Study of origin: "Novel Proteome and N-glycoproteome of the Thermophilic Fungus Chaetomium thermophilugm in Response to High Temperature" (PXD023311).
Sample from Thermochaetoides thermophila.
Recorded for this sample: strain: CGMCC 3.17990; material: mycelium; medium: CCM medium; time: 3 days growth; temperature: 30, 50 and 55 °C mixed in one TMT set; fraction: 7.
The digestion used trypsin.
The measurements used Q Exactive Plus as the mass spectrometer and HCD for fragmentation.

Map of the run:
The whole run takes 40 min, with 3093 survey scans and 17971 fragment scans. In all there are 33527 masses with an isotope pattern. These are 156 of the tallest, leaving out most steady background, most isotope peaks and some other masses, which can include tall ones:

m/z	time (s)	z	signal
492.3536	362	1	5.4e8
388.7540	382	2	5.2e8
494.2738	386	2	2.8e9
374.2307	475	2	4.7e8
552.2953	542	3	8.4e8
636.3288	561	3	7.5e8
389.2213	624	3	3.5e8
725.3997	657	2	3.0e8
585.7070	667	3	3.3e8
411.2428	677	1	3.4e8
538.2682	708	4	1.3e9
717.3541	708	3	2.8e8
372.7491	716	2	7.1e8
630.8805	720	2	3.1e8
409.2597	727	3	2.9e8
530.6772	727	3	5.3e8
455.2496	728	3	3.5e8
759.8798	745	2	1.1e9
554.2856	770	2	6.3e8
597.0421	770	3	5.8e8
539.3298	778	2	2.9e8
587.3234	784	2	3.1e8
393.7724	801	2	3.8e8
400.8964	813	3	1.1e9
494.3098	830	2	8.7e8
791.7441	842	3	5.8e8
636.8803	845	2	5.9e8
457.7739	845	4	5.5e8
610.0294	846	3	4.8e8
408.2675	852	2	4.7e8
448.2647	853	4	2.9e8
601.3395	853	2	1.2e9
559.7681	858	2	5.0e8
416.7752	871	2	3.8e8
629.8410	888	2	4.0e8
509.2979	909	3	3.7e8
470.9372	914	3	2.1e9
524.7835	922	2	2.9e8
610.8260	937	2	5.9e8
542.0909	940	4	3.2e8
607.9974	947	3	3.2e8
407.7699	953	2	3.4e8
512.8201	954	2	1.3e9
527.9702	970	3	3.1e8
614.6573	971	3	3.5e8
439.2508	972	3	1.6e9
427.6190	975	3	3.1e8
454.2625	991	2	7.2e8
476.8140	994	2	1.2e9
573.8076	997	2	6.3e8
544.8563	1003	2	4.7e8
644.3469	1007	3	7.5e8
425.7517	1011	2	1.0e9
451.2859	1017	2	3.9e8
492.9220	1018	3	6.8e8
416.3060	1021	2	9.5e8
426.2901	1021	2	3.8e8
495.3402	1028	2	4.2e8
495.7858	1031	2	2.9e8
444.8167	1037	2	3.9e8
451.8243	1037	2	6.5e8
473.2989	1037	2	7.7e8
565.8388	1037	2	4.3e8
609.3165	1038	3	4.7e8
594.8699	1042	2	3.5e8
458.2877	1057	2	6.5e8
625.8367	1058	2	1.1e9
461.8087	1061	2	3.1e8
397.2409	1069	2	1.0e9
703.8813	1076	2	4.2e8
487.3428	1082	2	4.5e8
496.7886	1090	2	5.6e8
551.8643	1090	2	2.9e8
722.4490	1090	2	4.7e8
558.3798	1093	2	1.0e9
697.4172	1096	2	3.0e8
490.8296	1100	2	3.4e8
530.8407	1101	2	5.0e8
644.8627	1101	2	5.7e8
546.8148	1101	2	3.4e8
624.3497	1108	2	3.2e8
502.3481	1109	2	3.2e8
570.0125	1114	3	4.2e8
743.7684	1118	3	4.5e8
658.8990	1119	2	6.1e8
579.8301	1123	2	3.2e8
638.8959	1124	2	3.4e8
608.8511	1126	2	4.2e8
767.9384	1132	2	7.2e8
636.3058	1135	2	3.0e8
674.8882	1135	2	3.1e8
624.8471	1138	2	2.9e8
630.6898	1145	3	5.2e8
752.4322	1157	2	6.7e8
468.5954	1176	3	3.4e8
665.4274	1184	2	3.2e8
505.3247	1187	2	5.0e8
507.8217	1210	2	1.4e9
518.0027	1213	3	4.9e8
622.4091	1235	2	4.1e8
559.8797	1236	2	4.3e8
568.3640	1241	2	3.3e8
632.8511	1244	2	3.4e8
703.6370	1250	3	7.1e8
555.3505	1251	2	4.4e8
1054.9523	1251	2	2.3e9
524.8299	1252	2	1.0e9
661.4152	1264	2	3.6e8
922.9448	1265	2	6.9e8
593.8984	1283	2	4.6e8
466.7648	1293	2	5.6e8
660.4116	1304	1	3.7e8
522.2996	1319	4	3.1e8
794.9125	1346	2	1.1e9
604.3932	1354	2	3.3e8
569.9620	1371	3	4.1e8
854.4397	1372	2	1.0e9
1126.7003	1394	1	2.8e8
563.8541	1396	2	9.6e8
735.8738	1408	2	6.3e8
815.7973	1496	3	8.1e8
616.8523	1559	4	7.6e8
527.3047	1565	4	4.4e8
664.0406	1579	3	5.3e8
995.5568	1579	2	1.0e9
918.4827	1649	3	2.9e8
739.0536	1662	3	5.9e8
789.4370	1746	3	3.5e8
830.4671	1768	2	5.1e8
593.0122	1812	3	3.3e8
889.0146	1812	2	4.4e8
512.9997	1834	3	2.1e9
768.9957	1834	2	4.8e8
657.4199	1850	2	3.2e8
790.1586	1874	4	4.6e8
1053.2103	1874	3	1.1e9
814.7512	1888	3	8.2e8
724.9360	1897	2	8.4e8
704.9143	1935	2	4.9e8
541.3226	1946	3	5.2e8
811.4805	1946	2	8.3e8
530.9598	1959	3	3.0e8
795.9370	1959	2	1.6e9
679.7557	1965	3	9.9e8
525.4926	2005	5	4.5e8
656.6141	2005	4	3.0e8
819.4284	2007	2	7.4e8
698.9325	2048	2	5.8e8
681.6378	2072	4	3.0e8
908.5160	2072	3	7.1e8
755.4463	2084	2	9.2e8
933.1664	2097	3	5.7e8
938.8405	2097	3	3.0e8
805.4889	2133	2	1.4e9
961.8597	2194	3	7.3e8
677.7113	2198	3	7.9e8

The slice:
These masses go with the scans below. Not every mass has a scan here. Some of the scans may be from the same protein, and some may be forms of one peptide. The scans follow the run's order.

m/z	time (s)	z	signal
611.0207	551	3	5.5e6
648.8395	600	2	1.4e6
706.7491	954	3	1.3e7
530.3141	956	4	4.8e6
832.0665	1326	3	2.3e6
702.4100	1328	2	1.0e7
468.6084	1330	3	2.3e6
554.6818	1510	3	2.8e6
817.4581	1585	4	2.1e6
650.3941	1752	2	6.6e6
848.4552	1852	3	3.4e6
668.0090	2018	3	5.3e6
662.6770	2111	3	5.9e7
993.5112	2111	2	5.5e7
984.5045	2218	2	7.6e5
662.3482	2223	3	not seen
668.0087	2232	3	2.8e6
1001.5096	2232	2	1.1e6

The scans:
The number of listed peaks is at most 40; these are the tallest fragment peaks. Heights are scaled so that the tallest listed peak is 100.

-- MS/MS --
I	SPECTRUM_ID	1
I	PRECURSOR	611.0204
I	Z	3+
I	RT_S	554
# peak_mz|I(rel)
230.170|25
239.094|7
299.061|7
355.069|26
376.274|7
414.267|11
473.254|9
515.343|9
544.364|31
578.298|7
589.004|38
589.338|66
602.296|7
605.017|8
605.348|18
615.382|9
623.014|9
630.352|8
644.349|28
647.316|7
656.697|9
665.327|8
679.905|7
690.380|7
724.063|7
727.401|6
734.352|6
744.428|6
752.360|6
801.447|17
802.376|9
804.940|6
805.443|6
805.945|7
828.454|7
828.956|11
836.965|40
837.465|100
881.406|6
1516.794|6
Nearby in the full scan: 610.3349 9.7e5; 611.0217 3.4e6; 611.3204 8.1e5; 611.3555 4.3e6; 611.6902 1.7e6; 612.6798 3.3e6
Peptide call: [TMT6plex]-NEEAEQK[TMT6plex]PAK[TMT6plex] (confidence 0.99)
Source protein: Peptidyl-prolyl cis-trans isomerase (CTHT_0070070, G0SHH8, Chaetomium thermophilum)
Ion assignments: 230.170 whole tag; 376.274 y1; 473.254 b2; 515.343 y5^2; 544.364 y3; 602.296 b3; 605.017 p-H2O^3; 605.348 p-NH3^3; 615.382 y7^2; 644.349 b7^2; 679.905 y8^2; 744.428 y9^2; 802.376 b5

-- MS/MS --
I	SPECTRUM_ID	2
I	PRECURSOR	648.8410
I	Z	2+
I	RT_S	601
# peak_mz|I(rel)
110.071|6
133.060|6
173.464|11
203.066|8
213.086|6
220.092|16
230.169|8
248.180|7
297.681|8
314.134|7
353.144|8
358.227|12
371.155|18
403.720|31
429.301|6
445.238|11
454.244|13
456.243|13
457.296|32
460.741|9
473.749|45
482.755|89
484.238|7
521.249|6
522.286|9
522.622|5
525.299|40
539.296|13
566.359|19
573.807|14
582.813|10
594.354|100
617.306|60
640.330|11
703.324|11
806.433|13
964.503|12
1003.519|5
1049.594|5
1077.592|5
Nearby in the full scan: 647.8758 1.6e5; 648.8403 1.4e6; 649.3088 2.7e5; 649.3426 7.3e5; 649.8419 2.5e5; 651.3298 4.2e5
Peptide call: [TMT6plex]-QVHPDTGISN (confidence 0.99)
Source protein: Histone H2B (CTHT_0048210, G0SAY2, Chaetomium thermophilum)
Ion assignments: 110.071 imm H; 133.060 y1; 203.066 y2-NH3; 213.086 internal PD; 220.092 y2; 230.169 whole tag; 314.134 internal PDT; 358.227 b1; 371.155 internal PDTG; 403.720 b5^2; 429.301 a2; 445.238 b6-H2O^2; 454.244 b6^2; 457.296 b2; 473.749 b7-H2O^2; 482.755 b7^2; 484.238 internal PDTGI; 539.296 b8^2; 566.359 a3; 573.807 b9-H2O^2; 582.813 b9^2; 594.354 b3; 640.330 p-NH3^2; 703.324 y7; 806.433 b5; 964.503 b7; 1049.594 a8; 1077.592 b8

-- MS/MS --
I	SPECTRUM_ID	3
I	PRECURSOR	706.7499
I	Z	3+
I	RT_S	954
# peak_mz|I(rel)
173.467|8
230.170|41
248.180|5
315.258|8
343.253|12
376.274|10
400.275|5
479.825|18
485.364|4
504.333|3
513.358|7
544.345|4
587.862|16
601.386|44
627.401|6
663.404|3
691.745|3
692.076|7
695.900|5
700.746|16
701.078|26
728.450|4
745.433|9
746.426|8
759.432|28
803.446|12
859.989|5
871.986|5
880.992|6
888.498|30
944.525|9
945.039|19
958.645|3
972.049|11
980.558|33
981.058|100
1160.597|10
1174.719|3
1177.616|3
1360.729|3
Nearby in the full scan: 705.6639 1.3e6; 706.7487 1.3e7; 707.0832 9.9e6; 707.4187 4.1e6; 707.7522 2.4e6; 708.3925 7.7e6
Peptide call: [TMT6plex]-LGLNTSESEK[TMT6plex]PQK[TMT6plex] (confidence 0.99)
Source protein: Bacteriophage T5 Orf172 DNA-binding domain-containing protein (CTHT_0068700, G0SH50, Chaetomium thermophilum)
Ion assignments: 230.170 whole tag; 315.258 a1; 343.253 b1; 376.274 y1; 400.275 b2; 479.825 y4^2; 485.364 a3; 504.333 y2; 513.358 b3; 544.345 y5^2; 587.862 y6^2; 601.386 y3; 627.401 b4; 695.900 y8^2; 700.746 p-H2O^3; 701.078 p-NH3^3; 728.450 b5; 746.426 y9^2; 759.432 b10^2; 803.446 y10^2; 859.989 y11^2; 871.986 b12^2; 888.498 y12^2; 944.525 b7; 958.645 y4; 1160.597 b9; 1174.719 y6

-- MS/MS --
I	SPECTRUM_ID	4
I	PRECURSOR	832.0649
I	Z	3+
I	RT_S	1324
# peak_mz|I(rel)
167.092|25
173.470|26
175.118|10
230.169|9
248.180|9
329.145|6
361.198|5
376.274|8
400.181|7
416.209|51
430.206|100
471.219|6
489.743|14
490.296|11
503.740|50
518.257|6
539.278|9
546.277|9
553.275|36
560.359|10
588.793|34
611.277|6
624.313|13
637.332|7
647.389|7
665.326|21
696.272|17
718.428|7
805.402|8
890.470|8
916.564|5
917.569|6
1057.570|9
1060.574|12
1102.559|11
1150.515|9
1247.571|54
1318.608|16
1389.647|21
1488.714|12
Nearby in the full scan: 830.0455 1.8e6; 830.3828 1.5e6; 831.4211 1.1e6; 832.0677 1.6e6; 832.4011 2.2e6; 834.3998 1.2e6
Peptide call: [TMT6plex]-AGC[Carbamidomethyl]FH[Carbamidomethyl]FVAAPSEEAEDITTR (confidence 0.90)
Source protein: Aspartate aminotransferase (CTHT_0031520, G0S4M3, Chaetomium thermophilum)
Ion assignments: 175.118 y1; 230.169 whole tag; 430.206 b5^2; 490.296 y4; 503.740 b6^2; 518.257 b3; 553.275 b7^2; 588.793 b8^2; 624.313 b9^2; 637.332 a4; 665.326 b4; 805.402 y7; 1150.515 y10; 1247.571 y11; 1318.608 y12; 1389.647 y13; 1488.714 y14

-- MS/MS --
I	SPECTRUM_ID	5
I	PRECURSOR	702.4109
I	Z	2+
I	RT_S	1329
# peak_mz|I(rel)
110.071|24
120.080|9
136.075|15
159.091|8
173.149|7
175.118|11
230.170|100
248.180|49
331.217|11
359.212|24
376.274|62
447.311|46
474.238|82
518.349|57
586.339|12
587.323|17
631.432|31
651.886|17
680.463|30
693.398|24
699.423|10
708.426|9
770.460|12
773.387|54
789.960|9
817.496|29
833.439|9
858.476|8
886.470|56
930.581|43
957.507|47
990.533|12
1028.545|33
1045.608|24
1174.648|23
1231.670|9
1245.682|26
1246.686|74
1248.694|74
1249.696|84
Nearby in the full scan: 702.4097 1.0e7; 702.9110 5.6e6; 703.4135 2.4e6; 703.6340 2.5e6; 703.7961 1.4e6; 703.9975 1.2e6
Peptide call: [TMT6plex]-EDLDALAAK[TMT6plex] (confidence 0.99)
Source protein: NADH-cytochrome b5 reductase (CTHT_0022690, G0S4G1, Chaetomium thermophilum)
Ion assignments: 230.170 whole tag; 331.217 a1; 359.212 b1; 376.274 y1; 447.311 y2; 474.238 b2; 518.349 y3; 587.323 b3; 631.432 y4; 693.398 p-H2O^2; 773.387 b5; 817.496 y6; 858.476 a6; 886.470 b6; 930.581 y7; 957.507 b7; 1028.545 b8; 1045.608 y8

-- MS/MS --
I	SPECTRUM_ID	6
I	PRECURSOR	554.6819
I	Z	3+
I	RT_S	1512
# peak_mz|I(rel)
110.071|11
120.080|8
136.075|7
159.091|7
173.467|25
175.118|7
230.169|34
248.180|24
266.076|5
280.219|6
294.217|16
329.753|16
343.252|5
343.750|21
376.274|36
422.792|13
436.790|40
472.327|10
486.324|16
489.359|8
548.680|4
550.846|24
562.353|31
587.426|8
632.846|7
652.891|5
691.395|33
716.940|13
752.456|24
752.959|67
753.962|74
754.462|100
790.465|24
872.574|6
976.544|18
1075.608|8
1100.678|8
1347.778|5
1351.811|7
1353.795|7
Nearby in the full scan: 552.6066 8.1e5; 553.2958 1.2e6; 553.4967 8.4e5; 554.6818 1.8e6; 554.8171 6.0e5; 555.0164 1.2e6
Peptide call: [TMT6plex]-K[TMT6plex]VWVEWK[TMT6plex] (confidence 0.99)
Source protein: Protein kinase domain-containing protein (CTHT_0023500, G0S4T9, Chaetomium thermophilum)
Ion assignments: 159.091 imm W; 230.169 whole tag; 294.217 b1^2; 343.750 b2^2; 376.274 y1; 436.790 b3^2; 486.324 b4^2; 548.680 p-H2O^3; 550.846 b5^2; 562.353 y2; 587.426 b1; 691.395 y3; 790.465 y4; 872.574 b3; 976.544 y5; 1075.608 y6; 1100.678 b5

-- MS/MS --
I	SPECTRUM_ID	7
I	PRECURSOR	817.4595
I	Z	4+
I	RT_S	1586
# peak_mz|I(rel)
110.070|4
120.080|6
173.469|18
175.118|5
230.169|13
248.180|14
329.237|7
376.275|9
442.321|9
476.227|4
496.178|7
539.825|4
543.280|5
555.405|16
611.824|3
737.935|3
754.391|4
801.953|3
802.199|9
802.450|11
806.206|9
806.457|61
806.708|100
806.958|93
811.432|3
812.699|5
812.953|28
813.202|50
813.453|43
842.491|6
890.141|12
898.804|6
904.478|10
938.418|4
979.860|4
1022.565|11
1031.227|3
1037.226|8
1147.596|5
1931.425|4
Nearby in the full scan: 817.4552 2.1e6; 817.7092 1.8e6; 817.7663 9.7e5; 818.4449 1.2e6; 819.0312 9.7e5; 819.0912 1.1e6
Peptide call: none found

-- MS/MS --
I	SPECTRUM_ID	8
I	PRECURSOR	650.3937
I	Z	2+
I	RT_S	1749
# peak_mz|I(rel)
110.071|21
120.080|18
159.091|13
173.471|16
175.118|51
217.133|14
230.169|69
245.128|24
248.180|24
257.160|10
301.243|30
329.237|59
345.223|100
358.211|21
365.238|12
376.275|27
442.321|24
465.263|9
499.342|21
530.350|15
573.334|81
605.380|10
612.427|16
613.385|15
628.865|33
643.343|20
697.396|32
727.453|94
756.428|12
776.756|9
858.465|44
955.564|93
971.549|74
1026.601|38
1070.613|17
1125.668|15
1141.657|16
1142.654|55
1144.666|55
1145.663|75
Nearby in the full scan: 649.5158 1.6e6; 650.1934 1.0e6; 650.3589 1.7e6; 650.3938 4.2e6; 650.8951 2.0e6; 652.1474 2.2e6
Peptide call: [TMT6plex]-VLGLDLDAVR (confidence 0.99)
Source protein: Protein kinase domain-containing protein (CTHT_0023500, G0S4T9, Chaetomium thermophilum)
Ion assignments: 175.118 y1; 230.169 whole tag; 257.160 y2-NH3; 301.243 a1; 329.237 b1; 345.223 y3; 442.321 b2; 499.342 b3; 573.334 y5; 612.427 b4; 727.453 b5; 858.465 y8; 955.564 b7; 971.549 y9; 1026.601 b8; 1125.668 b9

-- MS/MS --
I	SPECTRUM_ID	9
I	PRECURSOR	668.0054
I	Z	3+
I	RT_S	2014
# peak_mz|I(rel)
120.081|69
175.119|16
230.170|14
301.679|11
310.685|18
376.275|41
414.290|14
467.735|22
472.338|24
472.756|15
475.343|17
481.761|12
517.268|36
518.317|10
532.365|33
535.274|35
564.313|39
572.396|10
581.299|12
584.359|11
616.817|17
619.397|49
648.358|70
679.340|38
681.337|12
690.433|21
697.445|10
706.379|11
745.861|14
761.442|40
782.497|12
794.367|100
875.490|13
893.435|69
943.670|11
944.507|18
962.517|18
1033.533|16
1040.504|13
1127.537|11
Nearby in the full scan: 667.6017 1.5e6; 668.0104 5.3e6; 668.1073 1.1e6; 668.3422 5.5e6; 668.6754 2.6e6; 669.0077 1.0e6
Peptide call: [TMT6plex]-AM[Oxidation]SILNSFVN[Deamidated]DIFER (confidence 0.99)
Source protein: Histone H2B (CTHT_0048210, G0SAY2, Chaetomium thermophilum)
Ion assignments: 120.081 imm F; 175.119 y1; 230.170 whole tag; 517.268 b3-H2O; 535.274 b3; 564.313 y4; 584.359 b4-CH4SO; 648.358 b4; 679.340 y5; 697.445 b5-CH4SO; 761.442 b5; 794.367 y6; 875.490 b6; 893.435 y7; 944.507 b7-H2O; 962.517 b7; 1040.504 y8; 1127.537 y9

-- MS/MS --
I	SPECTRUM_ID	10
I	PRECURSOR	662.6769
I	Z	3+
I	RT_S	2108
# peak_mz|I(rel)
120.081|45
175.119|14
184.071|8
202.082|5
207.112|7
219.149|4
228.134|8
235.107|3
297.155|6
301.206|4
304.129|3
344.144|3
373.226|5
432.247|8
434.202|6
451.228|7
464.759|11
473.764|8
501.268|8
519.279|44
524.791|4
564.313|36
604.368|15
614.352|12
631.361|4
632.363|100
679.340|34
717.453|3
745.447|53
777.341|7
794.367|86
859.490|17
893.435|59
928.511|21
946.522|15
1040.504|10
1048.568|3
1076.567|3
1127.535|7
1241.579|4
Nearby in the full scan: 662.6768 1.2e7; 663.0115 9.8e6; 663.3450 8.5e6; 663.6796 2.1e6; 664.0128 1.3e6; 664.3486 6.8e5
Relative to scan 9, the neutral mass is about 15.99 Da lighter. Shared peaks include that scan's y1, y4, y5, y6, y7, y8 and y9. Moved by the same mass: that scan's b3 to 519.279, b4 to 632.363, b5 to 745.447, b6 to 859.490, b7 to 946.522.
Peptide call: [TMT6plex]-AMSILNSFVN[Deamidated]DIFER (confidence 0.99)
Source protein: Histone H2B (CTHT_0048210, G0SAY2, Chaetomium thermophilum)
Ion assignments: 120.081 imm F; 175.119 y1; 184.071 internal NS-H2O; 202.082 internal NS; 207.112 internal SF-CO; 228.134 internal LN; 235.107 internal SF; 301.206 b1; 344.144 internal N[Deamidated]DI; 432.247 b2; 434.202 y3-NH3; 451.228 y3; 501.268 b3-H2O; 519.279 b3; 564.313 y4; 604.368 a4; 614.352 b4-H2O; 632.363 b4; 679.340 y5; 717.453 a5; 745.447 b5; 777.341 y6-NH3; 794.367 y6; 859.490 b6; 893.435 y7; 928.511 b7-H2O; 946.522 b7; 1040.504 y8; 1076.567 b8-NH3; 1127.535 y9; 1241.579 y10

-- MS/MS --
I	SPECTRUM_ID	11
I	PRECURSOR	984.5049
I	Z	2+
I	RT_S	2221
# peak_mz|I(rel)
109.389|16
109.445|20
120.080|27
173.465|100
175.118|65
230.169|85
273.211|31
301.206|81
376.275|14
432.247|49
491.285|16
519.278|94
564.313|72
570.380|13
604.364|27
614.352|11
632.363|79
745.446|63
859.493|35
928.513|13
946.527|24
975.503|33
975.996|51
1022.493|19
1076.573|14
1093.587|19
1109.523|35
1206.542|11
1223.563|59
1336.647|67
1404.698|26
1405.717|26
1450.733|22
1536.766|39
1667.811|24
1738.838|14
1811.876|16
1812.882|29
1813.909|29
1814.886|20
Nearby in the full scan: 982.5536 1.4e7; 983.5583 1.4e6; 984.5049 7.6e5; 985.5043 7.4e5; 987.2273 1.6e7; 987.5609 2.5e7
Relative to scan 10, the neutral mass is about 18.01 Da lighter. Recurring here: that scan's b2, b3, b4, b5, b6, b7, y1 and y4. Shifted by that mass: scan 10's y8 to 1022.493, y9 to 1109.523, y10 to 1223.563.
Peptide call: [TMT6plex]-AMSILNSFVN[Ammonia-loss]DIFER (confidence 0.70)
Source protein: Histone H2B (CTHT_0048210, G0SAY2, Chaetomium thermophilum), if the peptide is right
Ion assignments: 120.080 imm F; 175.118 y1; 230.169 whole tag; 273.211 a1; 301.206 b1; 432.247 b2; 491.285 a3; 519.278 b3; 564.313 y4; 604.364 a4; 614.352 b4-H2O; 632.363 b4; 745.446 b5; 859.493 b6; 928.513 b7-H2O; 946.527 b7; 975.503 p-H2O^2; 975.996 p-NH3^2; 1022.493 y8; 1093.587 b8; 1109.523 y9; 1206.542 y10-NH3; 1223.563 y10; 1336.647 y11; 1404.698 b11; 1536.766 y13; 1667.811 y14

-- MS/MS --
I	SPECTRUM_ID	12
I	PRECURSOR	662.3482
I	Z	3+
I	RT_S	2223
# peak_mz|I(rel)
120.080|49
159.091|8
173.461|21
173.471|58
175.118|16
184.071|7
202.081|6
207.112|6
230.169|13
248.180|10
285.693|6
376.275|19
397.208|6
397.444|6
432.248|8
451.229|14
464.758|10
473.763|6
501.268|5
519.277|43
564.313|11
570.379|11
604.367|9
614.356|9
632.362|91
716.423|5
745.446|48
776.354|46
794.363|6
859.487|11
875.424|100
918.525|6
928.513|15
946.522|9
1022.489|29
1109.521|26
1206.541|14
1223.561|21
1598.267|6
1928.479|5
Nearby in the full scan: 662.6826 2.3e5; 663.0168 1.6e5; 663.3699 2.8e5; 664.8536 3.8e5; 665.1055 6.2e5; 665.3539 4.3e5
Compared with scan 10, this peptide measures about 0.99 Da lighter. The peaks in common include that scan's b3, b4, b5, b6, b7, y1, y3 and y4.
Peptide call: [TMT6plex]-AMSILNSFVNDIFER (confidence 0.99)
Source protein: Histone H2B (CTHT_0048210, G0SAY2, Chaetomium thermophilum)
Ion assignments: 120.080 imm F; 175.118 y1; 184.071 internal NS-H2O; 202.081 internal NS; 230.169 whole tag; 432.248 b2; 451.229 y3; 501.268 b3-H2O; 519.277 b3; 564.313 y4; 604.367 a4; 614.356 b4-H2O; 632.362 b4; 745.446 b5; 776.354 y6-NH3; 859.487 b6; 875.424 y7-NH3; 918.525 a7; 928.513 b7-H2O; 946.522 b7; 1022.489 y8-NH3; 1109.521 y9-NH3; 1223.561 y10-NH3

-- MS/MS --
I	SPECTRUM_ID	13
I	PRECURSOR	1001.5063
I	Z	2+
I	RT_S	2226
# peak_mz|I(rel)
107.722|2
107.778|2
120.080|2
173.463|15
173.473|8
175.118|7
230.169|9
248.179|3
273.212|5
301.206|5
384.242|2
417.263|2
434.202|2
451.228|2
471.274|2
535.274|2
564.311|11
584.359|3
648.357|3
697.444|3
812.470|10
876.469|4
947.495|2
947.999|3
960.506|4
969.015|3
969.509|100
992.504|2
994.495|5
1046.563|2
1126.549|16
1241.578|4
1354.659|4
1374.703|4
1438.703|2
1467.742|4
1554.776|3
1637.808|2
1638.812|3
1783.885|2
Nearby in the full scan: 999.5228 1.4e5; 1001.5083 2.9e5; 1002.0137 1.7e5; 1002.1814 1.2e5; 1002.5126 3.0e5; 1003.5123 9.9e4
The same neutral mass as scan 9, in a different charge state, but 4 min later. A modification may sit on another residue here, which would move the fragments between the two sites. The peaks in common include scan 9's b3, b4, y1 and y4.
Peptide call: [TMT6plex]-AM[Oxidation]SILN[Deamidated]SFVNDIFER (confidence 0.99)
Source protein: Histone H2B (CTHT_0048210, G0SAY2, Chaetomium thermophilum)
Ion assignments: 120.080 imm F; 175.118 y1; 230.169 whole tag; 273.212 a1; 301.206 b1; 384.242 b2-CH4SO; 434.202 y3-NH3; 451.228 y3; 471.274 b3-CH4SO; 535.274 b3; 564.311 y4; 584.359 b4-CH4SO; 648.357 b4; 697.444 b5-CH4SO; 812.470 b6-CH4SO; 876.469 b6; 969.509 p-CH4SO^2; 992.504 p-H2O^2; 1046.563 b8-CH4SO; 1126.549 y9; 1241.578 y10; 1354.659 y11; 1374.703 b11-CH4SO; 1438.703 b11; 1467.742 y12; 1554.776 y13; 1637.808 y14-CH4SO; 1638.812 y14-CH4SO isotope

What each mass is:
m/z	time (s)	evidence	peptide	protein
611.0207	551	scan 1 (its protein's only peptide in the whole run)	[TMT6plex]-NEEAEQK[TMT6plex]PAK[TMT6plex]	Peptidyl-prolyl cis-trans isomerase (G0SHH8) (rests on one peptide)
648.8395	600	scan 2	[TMT6plex]-QVHPDTGISN	Histone H2B (G0SAY2)
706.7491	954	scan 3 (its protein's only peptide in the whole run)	[TMT6plex]-LGLNTSESEK[TMT6plex]PQK[TMT6plex]	Bacteriophage T5 Orf172 DNA-binding domain-containing protein (G0SH50) (rests on one peptide)
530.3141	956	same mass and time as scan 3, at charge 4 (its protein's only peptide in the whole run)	[TMT6plex]-LGLNTSESEK[TMT6plex]PQK[TMT6plex]	Bacteriophage T5 Orf172 DNA-binding domain-containing protein (G0SH50) (rests on one peptide)
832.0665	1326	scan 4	[TMT6plex]-AGC[Carbamidomethyl]FH[Carbamidomethyl]FVAAPSEEAEDITTR	Aspartate aminotransferase (G0S4M3)
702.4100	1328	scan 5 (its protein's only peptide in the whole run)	[TMT6plex]-EDLDALAAK[TMT6plex]	NADH-cytochrome b5 reductase (G0S4G1) (rests on one peptide)
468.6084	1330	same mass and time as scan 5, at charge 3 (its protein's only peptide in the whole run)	[TMT6plex]-EDLDALAAK[TMT6plex]	NADH-cytochrome b5 reductase (G0S4G1) (rests on one peptide)
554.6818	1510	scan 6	[TMT6plex]-K[TMT6plex]VWVEWK[TMT6plex]	Protein kinase domain-containing protein (G0S4T9)
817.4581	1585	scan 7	unassigned	-
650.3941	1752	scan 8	[TMT6plex]-VLGLDLDAVR	Protein kinase domain-containing protein (G0S4T9)
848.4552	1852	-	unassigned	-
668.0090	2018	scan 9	[TMT6plex]-AM[Oxidation]SILNSFVN[Deamidated]DIFER	Histone H2B (G0SAY2)
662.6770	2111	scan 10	[TMT6plex]-AMSILNSFVN[Deamidated]DIFER	Histone H2B (G0SAY2)
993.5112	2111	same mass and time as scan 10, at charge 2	[TMT6plex]-AMSILNSFVN[Deamidated]DIFER	Histone H2B (G0SAY2)
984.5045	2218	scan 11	[TMT6plex]-AMSILNSFVN[Ammonia-loss]DIFER (uncertain)	Histone H2B (G0SAY2), if the peptide is right
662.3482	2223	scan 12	[TMT6plex]-AMSILNSFVNDIFER	Histone H2B (G0SAY2)
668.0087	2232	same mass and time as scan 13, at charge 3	[TMT6plex]-AM[Oxidation]SILN[Deamidated]SFVNDIFER	Histone H2B (G0SAY2)
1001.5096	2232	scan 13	[TMT6plex]-AM[Oxidation]SILN[Deamidated]SFVNDIFER	Histone H2B (G0SAY2)

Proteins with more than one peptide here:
- Scans 2, 9, 10, 12 and 13: 2 peptides of Histone H2B (CTHT_0048210, G0SAY2, Chaetomium thermophilum). These scans cover residues 61-70 and 72-86 of its 140 residues. Scan 11 may belong here too.
- Scans 6 and 8: 2 peptides of Protein kinase domain-containing protein (CTHT_0023500, G0S4T9, Chaetomium thermophilum). These scans cover residues 314-320 and 535-544 of its 622 residues.